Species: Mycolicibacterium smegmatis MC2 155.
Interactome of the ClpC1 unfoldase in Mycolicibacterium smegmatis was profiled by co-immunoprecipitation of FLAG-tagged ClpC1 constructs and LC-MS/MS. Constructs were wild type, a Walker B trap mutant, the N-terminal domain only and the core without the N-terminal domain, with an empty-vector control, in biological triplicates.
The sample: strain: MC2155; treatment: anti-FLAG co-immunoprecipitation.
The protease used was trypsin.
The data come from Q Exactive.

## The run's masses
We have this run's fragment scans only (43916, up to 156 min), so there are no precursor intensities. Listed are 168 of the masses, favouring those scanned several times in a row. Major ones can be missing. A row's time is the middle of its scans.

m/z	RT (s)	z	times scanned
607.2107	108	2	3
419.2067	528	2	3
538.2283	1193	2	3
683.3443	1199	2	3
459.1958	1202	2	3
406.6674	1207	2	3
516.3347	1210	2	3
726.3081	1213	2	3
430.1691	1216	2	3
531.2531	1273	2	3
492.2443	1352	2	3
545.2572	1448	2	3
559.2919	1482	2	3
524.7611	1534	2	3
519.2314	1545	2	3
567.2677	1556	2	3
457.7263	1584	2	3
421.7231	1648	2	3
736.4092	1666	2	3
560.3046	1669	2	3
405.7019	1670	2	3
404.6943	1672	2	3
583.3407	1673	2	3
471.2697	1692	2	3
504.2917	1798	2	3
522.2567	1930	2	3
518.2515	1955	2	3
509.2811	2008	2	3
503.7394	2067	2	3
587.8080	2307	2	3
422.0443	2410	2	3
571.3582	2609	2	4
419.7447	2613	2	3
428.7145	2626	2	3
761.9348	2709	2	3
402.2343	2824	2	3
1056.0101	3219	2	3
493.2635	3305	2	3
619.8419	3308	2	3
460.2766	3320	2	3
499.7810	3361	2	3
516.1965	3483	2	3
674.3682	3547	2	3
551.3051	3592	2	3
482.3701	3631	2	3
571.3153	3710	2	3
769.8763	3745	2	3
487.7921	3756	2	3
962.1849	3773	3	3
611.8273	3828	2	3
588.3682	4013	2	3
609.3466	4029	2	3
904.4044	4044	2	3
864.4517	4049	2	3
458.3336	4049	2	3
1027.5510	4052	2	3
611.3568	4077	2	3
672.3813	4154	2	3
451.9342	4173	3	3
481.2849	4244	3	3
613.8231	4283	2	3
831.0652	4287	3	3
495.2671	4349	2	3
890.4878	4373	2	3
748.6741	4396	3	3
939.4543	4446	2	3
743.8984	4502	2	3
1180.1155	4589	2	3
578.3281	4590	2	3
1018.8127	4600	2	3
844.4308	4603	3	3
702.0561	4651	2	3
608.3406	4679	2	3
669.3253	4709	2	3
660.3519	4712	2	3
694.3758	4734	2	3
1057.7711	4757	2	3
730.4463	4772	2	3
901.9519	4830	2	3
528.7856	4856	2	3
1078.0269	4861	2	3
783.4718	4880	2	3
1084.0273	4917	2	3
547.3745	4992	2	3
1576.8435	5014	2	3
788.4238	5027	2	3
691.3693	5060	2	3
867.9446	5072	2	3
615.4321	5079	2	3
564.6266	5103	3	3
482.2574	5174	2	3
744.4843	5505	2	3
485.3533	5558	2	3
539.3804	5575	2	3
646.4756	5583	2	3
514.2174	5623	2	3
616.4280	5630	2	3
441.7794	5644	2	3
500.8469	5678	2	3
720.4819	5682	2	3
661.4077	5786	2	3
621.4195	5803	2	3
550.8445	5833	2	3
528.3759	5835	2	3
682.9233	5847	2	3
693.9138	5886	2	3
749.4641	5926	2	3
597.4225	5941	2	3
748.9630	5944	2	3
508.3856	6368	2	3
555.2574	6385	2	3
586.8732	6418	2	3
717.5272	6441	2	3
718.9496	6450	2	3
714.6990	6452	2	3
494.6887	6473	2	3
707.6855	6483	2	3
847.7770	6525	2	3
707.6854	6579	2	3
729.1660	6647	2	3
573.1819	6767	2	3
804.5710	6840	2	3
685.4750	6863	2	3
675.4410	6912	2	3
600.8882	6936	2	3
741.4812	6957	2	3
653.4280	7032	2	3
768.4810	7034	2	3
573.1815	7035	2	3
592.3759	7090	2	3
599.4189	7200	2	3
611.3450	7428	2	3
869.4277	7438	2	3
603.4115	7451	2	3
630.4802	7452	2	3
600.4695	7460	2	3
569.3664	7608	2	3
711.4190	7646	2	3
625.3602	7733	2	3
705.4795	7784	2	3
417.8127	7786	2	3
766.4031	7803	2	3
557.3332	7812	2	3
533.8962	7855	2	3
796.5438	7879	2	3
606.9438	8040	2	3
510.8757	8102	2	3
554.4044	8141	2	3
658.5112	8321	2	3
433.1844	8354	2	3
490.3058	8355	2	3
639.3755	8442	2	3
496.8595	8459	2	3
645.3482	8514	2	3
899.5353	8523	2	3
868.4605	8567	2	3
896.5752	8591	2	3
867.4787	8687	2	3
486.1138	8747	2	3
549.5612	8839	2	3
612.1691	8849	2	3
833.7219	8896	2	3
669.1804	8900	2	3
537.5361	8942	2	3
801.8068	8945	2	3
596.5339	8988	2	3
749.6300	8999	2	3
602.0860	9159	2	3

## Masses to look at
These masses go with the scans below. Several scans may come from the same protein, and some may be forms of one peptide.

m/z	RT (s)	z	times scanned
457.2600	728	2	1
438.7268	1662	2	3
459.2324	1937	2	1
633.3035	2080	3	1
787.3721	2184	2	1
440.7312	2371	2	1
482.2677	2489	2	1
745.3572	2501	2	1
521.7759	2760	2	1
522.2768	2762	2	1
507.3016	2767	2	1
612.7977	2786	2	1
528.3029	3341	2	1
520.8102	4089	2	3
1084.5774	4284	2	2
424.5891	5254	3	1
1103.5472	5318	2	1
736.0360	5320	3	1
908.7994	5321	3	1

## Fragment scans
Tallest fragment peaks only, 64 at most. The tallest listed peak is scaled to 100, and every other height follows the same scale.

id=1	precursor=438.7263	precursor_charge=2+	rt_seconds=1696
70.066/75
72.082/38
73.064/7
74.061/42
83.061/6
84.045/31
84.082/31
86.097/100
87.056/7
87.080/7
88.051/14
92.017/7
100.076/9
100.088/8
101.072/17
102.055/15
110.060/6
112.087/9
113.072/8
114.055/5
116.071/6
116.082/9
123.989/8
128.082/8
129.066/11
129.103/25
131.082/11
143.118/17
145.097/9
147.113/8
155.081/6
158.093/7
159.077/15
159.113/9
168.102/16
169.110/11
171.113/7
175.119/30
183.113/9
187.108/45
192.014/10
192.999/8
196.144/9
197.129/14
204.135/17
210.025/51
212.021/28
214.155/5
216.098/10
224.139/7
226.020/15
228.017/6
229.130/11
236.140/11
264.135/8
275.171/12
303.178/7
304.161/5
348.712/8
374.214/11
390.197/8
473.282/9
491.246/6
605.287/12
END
Assigned peaks:
74.061	a1
84.082	immonium K-NH3
86.097	immonium L/I
87.056	immonium N
129.103	y1-H2O
131.082	a2
147.113	y1
159.077	b2
187.108	y2-NH3
204.135	y2
275.171	y3
390.197	y4
491.246	y5
605.287	y6
Sequence: TGINTDAGK - 99%
Source protein: 3-dehydroquinate synthase (aroB, I7G891)

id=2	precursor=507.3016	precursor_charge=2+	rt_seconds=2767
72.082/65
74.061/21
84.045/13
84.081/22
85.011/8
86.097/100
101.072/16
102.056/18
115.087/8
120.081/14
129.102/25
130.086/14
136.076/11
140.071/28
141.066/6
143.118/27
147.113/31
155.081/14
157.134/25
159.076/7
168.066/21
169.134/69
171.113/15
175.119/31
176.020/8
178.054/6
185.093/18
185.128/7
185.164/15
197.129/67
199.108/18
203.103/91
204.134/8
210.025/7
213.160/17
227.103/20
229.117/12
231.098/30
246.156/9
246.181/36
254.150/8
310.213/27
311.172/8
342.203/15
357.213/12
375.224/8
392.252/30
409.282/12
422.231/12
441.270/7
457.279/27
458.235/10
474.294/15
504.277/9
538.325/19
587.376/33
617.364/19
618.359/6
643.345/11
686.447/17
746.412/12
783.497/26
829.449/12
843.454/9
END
Assigned peaks:
72.082	immonium V
74.061	a1
84.045	immonium E-H2O
84.081	immonium K-NH3
86.097	immonium L/I
102.056	immonium E
129.102	y1-H2O
130.086	y1-NH3
147.113	y1
203.103	a2
231.098	b2
246.181	y2
310.213	PVI internal
342.203	IVE internal
357.213	y3-H2O
375.224	y3
392.252	y7 2+
409.282	PVIV internal
441.270	VIVE internal
474.294	y4
538.325	PVIVE internal
587.376	y5
686.447	y6
783.497	y7
Sequence: TEPVIVEVK - 90%
Source protein: 3-dehydroquinate synthase (aroB, I7G891)

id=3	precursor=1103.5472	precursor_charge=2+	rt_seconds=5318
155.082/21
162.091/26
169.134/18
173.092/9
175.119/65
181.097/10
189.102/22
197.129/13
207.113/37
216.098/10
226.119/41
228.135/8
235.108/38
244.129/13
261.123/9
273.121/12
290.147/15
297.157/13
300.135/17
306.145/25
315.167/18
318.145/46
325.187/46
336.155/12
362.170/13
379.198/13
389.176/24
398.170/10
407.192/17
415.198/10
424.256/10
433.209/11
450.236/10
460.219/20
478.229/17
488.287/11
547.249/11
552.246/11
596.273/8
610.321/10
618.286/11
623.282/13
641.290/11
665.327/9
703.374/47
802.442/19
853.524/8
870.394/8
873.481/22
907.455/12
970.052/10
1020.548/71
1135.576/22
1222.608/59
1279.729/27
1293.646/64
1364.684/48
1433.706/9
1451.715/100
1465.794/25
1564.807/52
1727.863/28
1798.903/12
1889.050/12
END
Assigned peaks:
155.082	b2-H2O
173.092	b2
175.119	y1
207.113	AY-CO internal
216.098	SQ internal
226.119	b3-H2O
228.135	QV internal
235.108	AY internal
244.129	b3
273.121	y2-NH3
290.147	y2
297.157	VSQ-H2O internal
306.145	AYA internal
315.167	VSQ internal
318.145	TAY-H2O internal
336.155	TAY internal
379.198	a4
398.170	YAY internal
407.192	b4
433.209	DFAV internal
450.236	a5
460.219	b5-H2O
478.229	b5
488.287	y4
623.282	b6-H2O
641.290	b6
703.374	y6
802.442	y7
873.481	y8
1020.548	y9
1135.576	y10
1222.608	y11
1293.646	y12
1364.684	y13
1433.706	y14-H2O
1451.715	y14
1564.807	y15
1727.863	y16
1798.903	y17
Sequence: ATAYAYLSAASDFAVSQVVDR picked at isotope +1 - 99%
Source protein: Acetamidase/Formamidase (MSMEI_5212, I7GDZ0)

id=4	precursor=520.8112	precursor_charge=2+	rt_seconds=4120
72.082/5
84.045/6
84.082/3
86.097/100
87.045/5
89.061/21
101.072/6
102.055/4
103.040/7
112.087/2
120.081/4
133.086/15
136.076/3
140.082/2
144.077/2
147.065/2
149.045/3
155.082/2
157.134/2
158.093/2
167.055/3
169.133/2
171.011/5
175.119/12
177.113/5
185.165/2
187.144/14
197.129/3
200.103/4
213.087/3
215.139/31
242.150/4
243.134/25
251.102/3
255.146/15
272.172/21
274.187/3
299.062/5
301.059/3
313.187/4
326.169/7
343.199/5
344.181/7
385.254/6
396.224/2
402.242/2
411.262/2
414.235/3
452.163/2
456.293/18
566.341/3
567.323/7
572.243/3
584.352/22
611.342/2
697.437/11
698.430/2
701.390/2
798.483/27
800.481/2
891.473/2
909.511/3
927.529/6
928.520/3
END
Assigned peaks:
84.045	immonium E-H2O
86.097	immonium L/I
101.072	immonium Q
102.055	immonium E
112.087	immonium R-NH3
158.093	y1-NH3
175.119	y1
200.103	QA internal
215.139	a2
242.150	LQ internal
243.134	b2
255.146	y2-NH3
272.172	y2
313.187	LQA internal
326.169	b3-H2O
343.199	TLQ internal
344.181	b3
385.254	y3
414.235	TLQA internal
456.293	y4
584.352	y5
697.437	y6
798.483	y7
909.511	y8-H2O
927.529	y8
Sequence: IETLQAIPR - 99%
Source protein: Acetamidase/Formamidase (MSMEI_5212, I7GDZ0)

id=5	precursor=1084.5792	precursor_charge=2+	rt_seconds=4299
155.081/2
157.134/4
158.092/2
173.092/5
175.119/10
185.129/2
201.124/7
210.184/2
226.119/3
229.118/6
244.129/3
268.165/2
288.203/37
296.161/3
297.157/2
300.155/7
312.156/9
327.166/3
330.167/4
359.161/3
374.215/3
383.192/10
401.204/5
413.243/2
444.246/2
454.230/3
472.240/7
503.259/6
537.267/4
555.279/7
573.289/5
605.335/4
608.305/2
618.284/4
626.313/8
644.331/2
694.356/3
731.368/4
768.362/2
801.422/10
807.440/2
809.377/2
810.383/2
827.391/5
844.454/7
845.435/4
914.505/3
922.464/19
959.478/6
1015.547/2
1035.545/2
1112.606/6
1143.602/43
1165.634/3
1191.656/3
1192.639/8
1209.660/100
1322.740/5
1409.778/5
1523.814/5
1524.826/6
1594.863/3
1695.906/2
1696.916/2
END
Assigned peaks:
155.081	TA-H2O internal
158.092	y1-NH3
173.092	TA internal
175.119	y1
201.124	a2
226.119	TAA-H2O internal
229.118	b2
244.129	TAA internal
288.203	y2
296.161	PPT internal
312.156	b3-H2O
330.167	b3
383.192	b4-H2O
401.204	b4
444.246	a5
454.230	b5-H2O
472.240	b5
555.279	b6-H2O
573.289	b6
605.335	y12 2+
626.313	b7-H2O
644.331	b7
801.422	y8
827.391	b9-H2O
914.505	y9
1015.547	y10
1112.606	y11
1191.656	y12-H2O
1192.639	y12-NH3
1209.660	y12
1322.740	y13
1409.778	y14
1523.814	y15
1524.826	y15 isotope
1594.863	y16
1695.906	y17
1696.916	y17 isotope
Sequence: DLTAATANSIPPTIGGGNIDIR picked at isotope +1 - 99%
Source protein: Acetamidase/Formamidase (MSMEI_5212, I7GDZ0)

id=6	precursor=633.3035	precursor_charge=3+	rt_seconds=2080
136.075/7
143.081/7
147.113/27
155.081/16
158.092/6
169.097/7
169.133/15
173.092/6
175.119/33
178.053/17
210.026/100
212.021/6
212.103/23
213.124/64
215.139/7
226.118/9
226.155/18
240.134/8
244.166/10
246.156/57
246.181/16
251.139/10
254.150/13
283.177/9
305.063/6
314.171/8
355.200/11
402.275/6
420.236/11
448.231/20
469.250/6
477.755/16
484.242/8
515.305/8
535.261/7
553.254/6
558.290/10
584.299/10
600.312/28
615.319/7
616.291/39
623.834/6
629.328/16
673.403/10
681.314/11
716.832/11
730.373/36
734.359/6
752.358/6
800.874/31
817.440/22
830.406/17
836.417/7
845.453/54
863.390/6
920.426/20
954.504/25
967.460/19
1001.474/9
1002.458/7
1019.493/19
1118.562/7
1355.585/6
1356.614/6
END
Assigned peaks:
143.081	b2
158.092	y1-NH3
175.119	y1
226.118	AGP internal
240.134	PAA internal
246.156	y2
600.312	y6
681.314	y13 2+
716.832	y14 2+
752.358	y15 2+
800.874	y16 2+
830.406	y8
967.460	y9
Sequence: AAGPPAAGAEHHTEPAADAR picked at isotope +1 - 99%
Source protein: MutT/NUDIX family protein (MSMEI_6737, I7FW08)

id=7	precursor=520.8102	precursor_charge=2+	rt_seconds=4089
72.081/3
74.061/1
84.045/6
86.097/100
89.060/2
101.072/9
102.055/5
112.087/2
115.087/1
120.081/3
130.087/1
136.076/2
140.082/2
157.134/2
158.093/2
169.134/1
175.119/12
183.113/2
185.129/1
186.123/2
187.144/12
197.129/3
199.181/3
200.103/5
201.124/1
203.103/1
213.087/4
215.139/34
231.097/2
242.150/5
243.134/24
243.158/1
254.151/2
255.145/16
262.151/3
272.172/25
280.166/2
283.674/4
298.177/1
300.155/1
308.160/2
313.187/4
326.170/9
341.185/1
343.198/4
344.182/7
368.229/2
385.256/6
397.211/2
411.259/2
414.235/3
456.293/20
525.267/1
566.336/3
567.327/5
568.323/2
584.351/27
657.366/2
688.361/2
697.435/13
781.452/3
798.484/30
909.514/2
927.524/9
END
Same precursor as scan 4. Shared peaks include scan 4's y1, y2, y3, y4, y5, y6, y7 and y8.
Assigned peaks:
74.061	immonium T
84.045	immonium E-H2O
86.097	immonium L/I
101.072	immonium Q
102.055	immonium E
112.087	immonium R-NH3
157.134	AI-CO internal
158.093	y1-NH3
175.119	y1
185.129	AI internal
200.103	QA internal
203.103	ET-CO internal
213.087	ET-H2O internal
215.139	a2
231.097	ET internal
242.150	LQ internal
243.134	b2
255.145	y2-NH3
272.172	y2
313.187	LQA internal
326.170	b3-H2O
343.198	TLQ internal
344.182	b3
368.229	y3-NH3
385.256	y3
414.235	TLQA internal
456.293	y4
567.327	y5-NH3
584.351	y5
697.435	y6
781.452	y7-NH3
798.484	y7
909.514	y8-H2O
927.524	y8
Sequence: IETLQAIPR - 99%
Source protein: Acetamidase/Formamidase (MSMEI_5212, I7GDZ0)

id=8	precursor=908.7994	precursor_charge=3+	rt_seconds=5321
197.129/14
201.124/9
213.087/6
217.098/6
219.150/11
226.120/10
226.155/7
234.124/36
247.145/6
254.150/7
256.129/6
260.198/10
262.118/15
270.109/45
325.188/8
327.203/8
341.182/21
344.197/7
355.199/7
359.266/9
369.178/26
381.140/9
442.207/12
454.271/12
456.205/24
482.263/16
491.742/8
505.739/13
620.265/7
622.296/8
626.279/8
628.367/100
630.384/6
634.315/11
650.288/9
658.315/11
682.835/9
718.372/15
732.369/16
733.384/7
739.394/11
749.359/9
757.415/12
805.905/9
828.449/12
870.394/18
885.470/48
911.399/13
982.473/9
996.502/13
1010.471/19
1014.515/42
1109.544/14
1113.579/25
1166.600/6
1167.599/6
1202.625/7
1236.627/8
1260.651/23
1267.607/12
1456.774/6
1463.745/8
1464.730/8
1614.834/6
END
Assigned peaks:
197.129	PV internal
201.124	VT internal
219.150	VF-CO internal
234.124	a2
247.145	VF internal
254.150	GPV internal
256.129	TGP internal
260.198	y2
262.118	b2
270.109	DGP internal
344.197	PVF internal
355.199	VTGP internal
359.266	y3
369.178	PGDV internal
456.205	b8 2+
482.263	PGDVL internal
505.739	b9 2+
620.265	b5
628.367	y6
634.315	b12 2+
682.835	b13 2+
732.369	b14 2+
739.394	y7-H2O
757.415	y7
805.905	b15 2+
828.449	y8
885.470	y9
911.399	b8
982.473	a9
996.502	y10-H2O
1010.471	b9
1014.515	y10
1109.544	b10
1113.579	y11
1260.651	y12
1267.607	b12
1456.774	y14
1463.745	b14
1614.834	y16
Sequence: NFDKDGPHVVTGPVFVEGAEPGDVLK picked at isotope +1 - 99%
Source protein: Acetamidase/Formamidase (MSMEI_5212, I7GDZ0)

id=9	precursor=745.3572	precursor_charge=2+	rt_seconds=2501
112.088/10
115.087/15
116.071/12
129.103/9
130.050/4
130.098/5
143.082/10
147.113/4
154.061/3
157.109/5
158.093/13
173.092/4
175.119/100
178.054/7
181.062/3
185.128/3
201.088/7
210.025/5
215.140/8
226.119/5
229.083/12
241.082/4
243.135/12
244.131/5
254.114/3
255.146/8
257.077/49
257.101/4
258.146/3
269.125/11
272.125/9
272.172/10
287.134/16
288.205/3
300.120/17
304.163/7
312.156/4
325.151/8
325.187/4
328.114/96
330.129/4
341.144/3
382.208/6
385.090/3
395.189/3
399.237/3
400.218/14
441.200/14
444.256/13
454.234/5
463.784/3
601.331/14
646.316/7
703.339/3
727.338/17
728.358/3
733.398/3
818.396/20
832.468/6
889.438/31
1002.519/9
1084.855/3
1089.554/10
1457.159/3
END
Assigned peaks:
112.088	immonium R-NH3
115.087	a2
143.082	b2
157.109	y1-H2O
158.093	y1-NH3
175.119	y1
244.131	a3
254.114	b3-H2O
255.146	y2-NH3
272.125	b3
272.172	y2
330.129	AEE internal
444.256	y4
646.316	y6
818.396	y8
889.438	y9
1002.519	y10
1089.554	y11
Sequence: AAEESIAATSDATPR - 90%
Source protein: Morphological differentiation-associated protein (MSMEG_6173, A0R5F5)

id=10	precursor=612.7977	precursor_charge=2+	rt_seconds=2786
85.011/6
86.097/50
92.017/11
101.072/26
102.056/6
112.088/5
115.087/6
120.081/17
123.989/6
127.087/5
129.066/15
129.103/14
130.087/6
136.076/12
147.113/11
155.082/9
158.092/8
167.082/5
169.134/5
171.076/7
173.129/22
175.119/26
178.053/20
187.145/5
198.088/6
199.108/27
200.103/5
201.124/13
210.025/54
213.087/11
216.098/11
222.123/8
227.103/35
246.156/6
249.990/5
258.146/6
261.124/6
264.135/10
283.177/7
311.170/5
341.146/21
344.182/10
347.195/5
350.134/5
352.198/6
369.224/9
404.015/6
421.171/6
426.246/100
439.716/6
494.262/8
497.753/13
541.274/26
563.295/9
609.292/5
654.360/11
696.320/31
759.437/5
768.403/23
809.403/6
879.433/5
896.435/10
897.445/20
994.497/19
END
Assigned peaks:
86.097	immonium L/I
102.056	a1
112.088	immonium R-NH3
158.092	y1-NH3
175.119	y1
213.087	b2-H2O
341.146	PEN internal
352.198	y3-NH3
369.224	y3
426.246	y4
497.753	y9 2+
541.274	y5
654.360	y6
768.403	y7
879.433	y8-H2O
897.445	y8
994.497	y9
Sequence: (ac)-STPENIDGPPR - 99%
Source protein: Lipoprotein (MSMEG_3058, A0QWT6)

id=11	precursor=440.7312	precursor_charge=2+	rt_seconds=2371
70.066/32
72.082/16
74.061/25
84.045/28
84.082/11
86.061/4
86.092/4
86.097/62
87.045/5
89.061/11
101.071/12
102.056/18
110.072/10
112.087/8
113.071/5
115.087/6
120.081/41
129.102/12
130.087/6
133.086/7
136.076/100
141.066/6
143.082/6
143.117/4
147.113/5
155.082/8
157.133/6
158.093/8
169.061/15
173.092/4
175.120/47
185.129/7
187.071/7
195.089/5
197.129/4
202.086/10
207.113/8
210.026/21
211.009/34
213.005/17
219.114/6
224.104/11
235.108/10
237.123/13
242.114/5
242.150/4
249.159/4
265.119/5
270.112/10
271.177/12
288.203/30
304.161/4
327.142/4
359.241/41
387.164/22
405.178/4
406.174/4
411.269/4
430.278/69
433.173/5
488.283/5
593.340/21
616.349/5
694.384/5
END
Assigned peaks:
74.061	immonium T
84.045	immonium E-H2O
86.097	immonium L/I
102.056	a1
112.087	immonium R-NH3
115.087	AA-CO internal
136.076	immonium Y
143.082	AA internal
157.133	AL-CO internal
158.093	y1-NH3
169.061	b2-H2O
175.120	y1
185.129	AL internal
187.071	b2
207.113	YA-CO internal
235.108	YA internal
237.123	TY-CO internal
265.119	TY internal
270.112	b3-H2O
271.177	y2-NH3
288.203	y2
359.241	y3
430.278	y4
433.173	b4-H2O
593.340	y5
694.384	y6
Sequence: EGTYAALR - 99%
Source protein: Large ribosomal subunit protein uL2 (rplB, A0QSD4)

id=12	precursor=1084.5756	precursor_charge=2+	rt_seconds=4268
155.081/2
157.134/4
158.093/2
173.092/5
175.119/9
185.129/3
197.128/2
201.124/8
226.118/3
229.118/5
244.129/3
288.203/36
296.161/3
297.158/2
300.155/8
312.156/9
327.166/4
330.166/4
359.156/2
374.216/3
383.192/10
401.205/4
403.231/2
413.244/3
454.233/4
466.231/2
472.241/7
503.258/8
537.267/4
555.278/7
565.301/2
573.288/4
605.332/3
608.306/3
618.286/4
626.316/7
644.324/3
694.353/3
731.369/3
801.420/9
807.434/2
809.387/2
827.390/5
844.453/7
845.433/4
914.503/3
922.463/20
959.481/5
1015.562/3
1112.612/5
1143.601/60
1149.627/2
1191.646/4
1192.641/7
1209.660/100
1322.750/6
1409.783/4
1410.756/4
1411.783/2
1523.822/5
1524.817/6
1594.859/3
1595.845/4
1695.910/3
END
Assigned peaks:
155.081	TA-H2O internal
158.093	y1-NH3
173.092	TA internal
175.119	y1
201.124	a2
226.118	TAA-H2O internal
229.118	b2
244.129	TAA internal
288.203	y2
296.161	PPT internal
312.156	b3-H2O
330.166	b3
383.192	b4-H2O
401.205	b4
403.231	y3
454.233	b5-H2O
472.241	b5
555.278	b6-H2O
573.288	b6
605.332	y12 2+
626.316	b7-H2O
644.324	b7
801.420	y8
827.390	b9-H2O
914.503	y9
1015.562	y10
1112.612	y11
1191.646	y12-H2O
1192.641	y12-NH3
1209.660	y12
1322.750	y13
1409.783	y14
1523.822	y15
1524.817	y15 isotope
1594.859	y16
1695.910	y17
Sequence: DLTAATANSIPPTIGGGNIDIR picked at isotope +1 - 99%
Source protein: Acetamidase/Formamidase (MSMEI_5212, I7GDZ0)

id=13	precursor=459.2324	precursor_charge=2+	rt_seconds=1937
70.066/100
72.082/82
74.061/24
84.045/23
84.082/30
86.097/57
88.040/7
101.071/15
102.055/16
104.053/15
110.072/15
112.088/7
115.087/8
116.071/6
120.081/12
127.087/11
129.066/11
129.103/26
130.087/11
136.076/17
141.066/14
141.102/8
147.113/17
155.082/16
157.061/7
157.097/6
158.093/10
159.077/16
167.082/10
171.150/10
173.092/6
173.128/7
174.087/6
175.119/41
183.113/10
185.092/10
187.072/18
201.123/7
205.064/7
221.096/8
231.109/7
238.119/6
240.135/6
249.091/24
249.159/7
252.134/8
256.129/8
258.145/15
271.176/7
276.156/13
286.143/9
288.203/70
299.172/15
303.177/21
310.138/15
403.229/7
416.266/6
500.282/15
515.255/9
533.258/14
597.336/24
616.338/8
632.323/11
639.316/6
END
Assigned peaks:
72.082	immonium V
84.045	immonium E-H2O
84.082	immonium K-NH3
88.040	immonium D
102.055	immonium E
129.103	y1-H2O
130.087	y1-NH3
147.113	y1
159.077	a2
187.072	b2
258.145	a3
276.156	y2
286.143	b3
533.258	y5
632.323	y6
Sequence: ADVVAADEK - 99%
Source protein: 3-dehydroquinate synthase (aroB, I7G891)

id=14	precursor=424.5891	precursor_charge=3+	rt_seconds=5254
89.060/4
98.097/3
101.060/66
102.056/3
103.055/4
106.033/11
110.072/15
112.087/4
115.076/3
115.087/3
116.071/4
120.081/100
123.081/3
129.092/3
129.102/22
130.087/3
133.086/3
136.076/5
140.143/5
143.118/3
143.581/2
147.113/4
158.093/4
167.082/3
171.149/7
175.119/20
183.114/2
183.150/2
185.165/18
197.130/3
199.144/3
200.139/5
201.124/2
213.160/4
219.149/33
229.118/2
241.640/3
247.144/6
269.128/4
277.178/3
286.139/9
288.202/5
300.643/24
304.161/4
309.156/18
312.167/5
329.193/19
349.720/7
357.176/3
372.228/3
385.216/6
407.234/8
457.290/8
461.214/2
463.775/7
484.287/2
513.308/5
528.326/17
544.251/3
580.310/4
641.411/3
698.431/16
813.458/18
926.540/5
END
Assigned peaks:
112.087	immonium R-NH3
120.081	immonium F
158.093	y1-NH3
171.149	VV-CO internal
175.119	y1
185.165	VL-CO internal
199.144	VV internal
200.139	AK internal
201.124	LD-CO internal
213.160	VL internal
219.149	a2
229.118	LD internal
247.144	b2
286.139	LDG internal
312.167	y3-NH3
329.193	y3
349.720	y7 2+
357.176	DGLA internal
407.234	y8 2+
457.290	y4
463.775	y9 2+
513.308	y10 2+
528.326	y5
641.411	y6
698.431	y7
813.458	y8
926.540	y9
Sequence: FVVLDGLAKPGR - 99%
Source protein: 3-dehydroquinate synthase (aroB, I7G891)

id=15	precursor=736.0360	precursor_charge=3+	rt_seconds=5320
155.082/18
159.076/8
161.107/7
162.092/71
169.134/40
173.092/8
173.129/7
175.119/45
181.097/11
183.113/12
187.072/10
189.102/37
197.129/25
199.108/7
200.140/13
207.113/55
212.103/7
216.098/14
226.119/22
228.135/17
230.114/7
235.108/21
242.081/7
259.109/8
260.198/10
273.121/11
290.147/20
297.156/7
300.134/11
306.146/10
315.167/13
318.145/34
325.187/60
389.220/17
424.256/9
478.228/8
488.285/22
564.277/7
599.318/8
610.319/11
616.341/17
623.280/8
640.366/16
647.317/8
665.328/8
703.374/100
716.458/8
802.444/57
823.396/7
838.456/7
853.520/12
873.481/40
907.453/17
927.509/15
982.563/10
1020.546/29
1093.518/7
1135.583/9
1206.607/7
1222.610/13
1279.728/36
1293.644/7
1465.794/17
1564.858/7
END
Assigned peaks:
155.082	b2-H2O
173.092	b2
175.119	y1
212.103	SAA-H2O internal
226.119	b3-H2O
230.114	SAA internal
273.121	y2-NH3
290.147	y2
297.156	VSQ-H2O internal
306.146	AYA internal
315.167	VSQ internal
389.220	y3
478.228	b5
488.285	y4
599.318	y5-NH3
616.341	y5
623.280	b6-H2O
647.317	y12 2+
703.374	y6
802.444	y7
823.396	b8-H2O
873.481	y8
1020.546	y9
1135.583	y10
1222.610	y11
1293.644	y12
Sequence: ATAYAYLSAASDFAVSQVVDR picked at isotope +1 - 95%
Source protein: Acetamidase/Formamidase (MSMEI_5212, I7GDZ0)

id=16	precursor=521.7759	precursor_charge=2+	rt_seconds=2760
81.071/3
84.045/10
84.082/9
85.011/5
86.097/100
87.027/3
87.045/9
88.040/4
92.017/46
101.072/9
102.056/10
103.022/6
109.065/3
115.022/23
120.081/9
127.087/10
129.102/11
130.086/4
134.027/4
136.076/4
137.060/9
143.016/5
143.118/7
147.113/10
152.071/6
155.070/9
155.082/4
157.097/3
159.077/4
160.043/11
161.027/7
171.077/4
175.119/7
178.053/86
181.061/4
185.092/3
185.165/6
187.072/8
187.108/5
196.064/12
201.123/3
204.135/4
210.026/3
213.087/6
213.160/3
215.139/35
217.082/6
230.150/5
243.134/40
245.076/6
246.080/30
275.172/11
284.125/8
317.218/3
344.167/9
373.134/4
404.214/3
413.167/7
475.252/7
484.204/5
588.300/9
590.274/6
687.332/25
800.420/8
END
Assigned peaks:
84.045	immonium E-H2O
84.082	immonium K-NH3
86.097	immonium L/I
88.040	immonium D
102.056	immonium E
129.102	y1-H2O
130.086	y1-NH3
147.113	y1
187.108	y2-NH3
204.135	y2
215.139	a2
243.134	b2
275.172	y3
284.125	PDA internal
344.167	y7 2+
404.214	y4
413.167	PDAE internal
475.252	y5
484.204	PDAEA internal
590.274	y6
687.332	y7
800.420	y8
Sequence: IELPDAEAGK - 99%
Source protein: 3-dehydroquinate synthase (aroB, I7G891)

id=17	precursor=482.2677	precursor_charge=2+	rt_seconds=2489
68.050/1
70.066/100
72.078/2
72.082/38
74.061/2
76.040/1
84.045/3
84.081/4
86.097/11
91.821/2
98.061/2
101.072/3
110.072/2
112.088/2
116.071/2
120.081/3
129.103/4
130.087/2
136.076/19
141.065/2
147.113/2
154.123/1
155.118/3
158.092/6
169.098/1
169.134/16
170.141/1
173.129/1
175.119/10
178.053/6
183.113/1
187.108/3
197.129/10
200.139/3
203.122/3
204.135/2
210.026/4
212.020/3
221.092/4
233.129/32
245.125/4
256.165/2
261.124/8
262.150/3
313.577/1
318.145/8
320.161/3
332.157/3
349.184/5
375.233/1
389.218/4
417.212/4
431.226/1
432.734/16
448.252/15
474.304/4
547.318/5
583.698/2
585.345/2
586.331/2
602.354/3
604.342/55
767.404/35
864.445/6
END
Assigned peaks:
70.066	immonium P
72.082	immonium V
112.088	immonium R-NH3
136.076	immonium Y
158.092	y1-NH3
169.098	VS-H2O internal
169.134	a2
175.119	y1
187.108	VS internal
197.129	b2
221.092	YG internal
233.129	PY-CO internal
245.125	y2-NH3
256.165	GVV internal
261.124	PY internal
262.150	y2
318.145	PYG internal
320.161	YGV internal
332.157	y3-NH3
349.184	y3
389.218	a4
417.212	b4
431.226	y4-NH3
432.734	y8 2+
448.252	y4
547.318	y5
586.331	y6-H2O
604.342	y6
767.404	y7
864.445	y8
Sequence: VPYGVVSSR - 99%
Source protein: Acetamidase/Formamidase (MSMEI_5212, I7GDZ0)

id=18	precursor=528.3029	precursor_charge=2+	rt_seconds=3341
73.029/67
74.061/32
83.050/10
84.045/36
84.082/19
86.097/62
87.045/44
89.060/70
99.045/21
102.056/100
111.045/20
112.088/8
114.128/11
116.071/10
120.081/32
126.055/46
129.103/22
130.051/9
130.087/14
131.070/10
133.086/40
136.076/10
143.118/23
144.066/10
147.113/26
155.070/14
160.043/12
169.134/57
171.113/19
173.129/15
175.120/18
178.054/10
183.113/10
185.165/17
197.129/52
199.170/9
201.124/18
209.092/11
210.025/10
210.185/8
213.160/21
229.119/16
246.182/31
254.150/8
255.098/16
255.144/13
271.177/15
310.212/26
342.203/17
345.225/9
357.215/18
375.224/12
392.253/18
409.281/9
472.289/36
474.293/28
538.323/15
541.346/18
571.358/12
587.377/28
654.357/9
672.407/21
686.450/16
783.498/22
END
Relative to scan 2, the neutral mass is about 42.00 Da heavier. Recurring here: that scan's y1, y2, y3, y4, y5, y6, y7 and y7 2+.
Assigned peaks:
74.061	immonium T
84.045	immonium E-H2O
84.082	immonium K-NH3
86.097	immonium L/I
102.056	immonium E
116.071	a1
129.103	y1-H2O
130.087	y1-NH3
144.066	b1
147.113	y1
246.182	y2
255.098	b2-H2O
310.212	PVI internal
342.203	IVE internal
357.215	y3-H2O
375.224	y3
392.253	y7 2+
409.281	PVIV internal
474.293	y4
538.323	PVIVE internal
587.377	y5
686.450	y6
783.498	y7
Sequence: (ac)-TEPVIVEVK - 99%
Source protein: 3-dehydroquinate synthase (aroB, I7G891)

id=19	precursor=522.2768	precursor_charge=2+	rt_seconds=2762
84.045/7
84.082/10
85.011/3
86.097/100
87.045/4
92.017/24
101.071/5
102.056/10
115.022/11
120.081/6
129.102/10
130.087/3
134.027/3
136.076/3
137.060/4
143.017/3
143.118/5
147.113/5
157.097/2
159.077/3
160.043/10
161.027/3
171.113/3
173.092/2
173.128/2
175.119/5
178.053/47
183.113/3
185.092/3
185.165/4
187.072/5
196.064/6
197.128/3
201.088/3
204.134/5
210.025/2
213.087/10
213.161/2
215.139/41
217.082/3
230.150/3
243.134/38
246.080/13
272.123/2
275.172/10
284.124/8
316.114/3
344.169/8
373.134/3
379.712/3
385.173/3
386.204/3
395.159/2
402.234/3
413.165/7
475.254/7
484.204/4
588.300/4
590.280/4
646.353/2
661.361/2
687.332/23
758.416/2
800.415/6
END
Assigned peaks:
84.045	immonium E-H2O
84.082	immonium K-NH3
86.097	immonium L/I
102.056	immonium E
129.102	y1-H2O
130.087	y1-NH3
147.113	y1
159.077	DA-CO internal
173.092	AE-CO internal
185.092	PD-CO internal
187.072	DA internal
201.088	AE internal
204.134	y2
213.087	PD internal
215.139	a2
243.134	b2
272.123	AEA internal
275.172	y3
284.124	PDA internal
316.114	DAE internal
344.169	y7 2+
386.204	y4-H2O
413.165	PDAE internal
475.254	y5
484.204	PDAEA internal
590.280	y6
687.332	y7
800.415	y8
Sequence: IELPDAEAGK picked at isotope +1 - 99%
Source protein: 3-dehydroquinate synthase (aroB, I7G891)

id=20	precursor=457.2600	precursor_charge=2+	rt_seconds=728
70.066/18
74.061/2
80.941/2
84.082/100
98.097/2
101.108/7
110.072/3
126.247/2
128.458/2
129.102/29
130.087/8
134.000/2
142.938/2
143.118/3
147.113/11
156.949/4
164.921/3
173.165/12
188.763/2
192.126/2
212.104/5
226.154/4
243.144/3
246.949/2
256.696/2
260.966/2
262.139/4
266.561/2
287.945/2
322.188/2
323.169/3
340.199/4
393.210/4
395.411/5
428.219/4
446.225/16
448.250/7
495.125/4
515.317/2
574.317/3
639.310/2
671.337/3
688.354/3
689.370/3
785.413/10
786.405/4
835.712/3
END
Assigned peaks:
70.066	immonium P
84.082	immonium K-NH3
101.108	a1
129.102	y1-H2O
130.087	y1-NH3
147.113	y1
226.154	b2
262.139	y2
322.188	b3-H2O
323.169	b3-NH3
340.199	b3
393.210	y7 2+
446.225	y4
448.250	parent-H2O 2+
574.317	y5
639.310	PNKPSD internal
671.337	y6-NH3
785.413	y7
Sequence: KPNKPSDK - 99%
Source protein: Large ribosomal subunit protein uL2 (rplB, A0QSD4)

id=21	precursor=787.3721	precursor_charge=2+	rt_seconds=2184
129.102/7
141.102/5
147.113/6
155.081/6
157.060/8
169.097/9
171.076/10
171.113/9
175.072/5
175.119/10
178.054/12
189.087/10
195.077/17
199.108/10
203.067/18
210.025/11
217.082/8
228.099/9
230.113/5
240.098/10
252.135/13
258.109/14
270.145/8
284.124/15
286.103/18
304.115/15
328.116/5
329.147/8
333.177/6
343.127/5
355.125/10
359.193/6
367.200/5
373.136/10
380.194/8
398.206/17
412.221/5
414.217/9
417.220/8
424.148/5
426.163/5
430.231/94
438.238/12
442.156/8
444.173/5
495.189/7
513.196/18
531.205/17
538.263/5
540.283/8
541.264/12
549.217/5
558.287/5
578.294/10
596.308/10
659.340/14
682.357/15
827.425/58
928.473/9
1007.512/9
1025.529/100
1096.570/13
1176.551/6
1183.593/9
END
Assigned peaks:
129.102	y1-H2O
141.102	AP-CO internal
147.113	y1
155.081	PG internal
169.097	AP internal
171.076	TS-H2O internal
171.113	PT-CO internal
175.072	a2
189.087	TS internal
199.108	PT internal
203.067	b2
217.082	DT internal
230.113	TQ internal
252.135	APT-H2O internal
270.145	APT internal
284.124	PGE internal
286.103	b3-H2O
304.115	b3
333.177	y3
367.200	APTP internal
373.136	b4-H2O
398.206	PATQ internal
412.221	y4-H2O
414.217	y8 2+
430.231	y4
531.205	b6-H2O
540.283	y5-H2O
541.264	y5-NH3
549.217	b6
558.287	y5
596.308	PTPATQ internal
659.340	y6
827.425	y8
928.473	y9
1007.512	y10-H2O
1025.529	y10
1096.570	y11
1183.593	y12
Sequence: SDTSSAPTPATQPGEK - 99%
Source protein: MutT/NUDIX family protein (MSMEI_6737, I7FW08)

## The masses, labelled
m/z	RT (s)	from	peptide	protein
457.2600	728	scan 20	KPNKPSDK	rplB
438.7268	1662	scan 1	TGINTDAGK	aroB
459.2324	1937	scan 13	ADVVAADEK	aroB
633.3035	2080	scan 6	AAGPPAAGAEHHTEPAADAR picked at isotope +1	MutT/NUDIX family protein (I7FW08)
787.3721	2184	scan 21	SDTSSAPTPATQPGEK	MutT/NUDIX family protein (I7FW08)
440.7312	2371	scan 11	EGTYAALR	rplB
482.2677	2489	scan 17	VPYGVVSSR	Acetamidase/Formamidase (I7GDZ0)
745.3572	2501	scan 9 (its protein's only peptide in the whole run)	AAEESIAATSDATPR	Morphological differentiation-associated protein (A0R5F5) (rests on one peptide)
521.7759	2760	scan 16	IELPDAEAGK	aroB
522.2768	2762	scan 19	IELPDAEAGK picked at isotope +1	aroB
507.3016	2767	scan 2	TEPVIVEVK	aroB
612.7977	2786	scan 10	(ac)-STPENIDGPPR	Lipoprotein (A0QWT6)
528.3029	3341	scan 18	(ac)-TEPVIVEVK	aroB
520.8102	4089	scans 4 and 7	IETLQAIPR	Acetamidase/Formamidase (I7GDZ0)
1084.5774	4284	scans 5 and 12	DLTAATANSIPPTIGGGNIDIR picked at isotope +1	Acetamidase/Formamidase (I7GDZ0)
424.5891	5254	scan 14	FVVLDGLAKPGR	aroB
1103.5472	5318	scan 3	ATAYAYLSAASDFAVSQVVDR picked at isotope +1	Acetamidase/Formamidase (I7GDZ0)
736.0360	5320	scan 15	ATAYAYLSAASDFAVSQVVDR picked at isotope +1	Acetamidase/Formamidase (I7GDZ0)
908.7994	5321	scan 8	NFDKDGPHVVTGPVFVEGAEPGDVLK picked at isotope +1	Acetamidase/Formamidase (I7GDZ0)

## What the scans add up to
- Scans 1, 2, 13, 14, 16, 18 and 19: 5 peptides of 3-dehydroquinate synthase (aroB, I7G891). These scans cover residues 2-10, 66-75, 142-150, 226-234 and 329-340 of its 377 residues.
- Scans 3, 4, 5, 7, 8, 12, 15 and 17: 5 peptides of Acetamidase/Formamidase (MSMEI_5212, I7GDZ0). These scans cover residues 188-231, 314-335 and 452-472 of its 487 residues.
- Scans 6 and 21: 2 peptides of MutT/NUDIX family protein (MSMEI_6737, I7FW08). These scans cover residues 39-58 and 67-82 of its 311 residues.
- Scans 11 and 20: 2 peptides of Large ribosomal subunit protein uL2 (rplB, A0QSD4). These scans cover residues 169-176 and 259-266 of its 278 residues.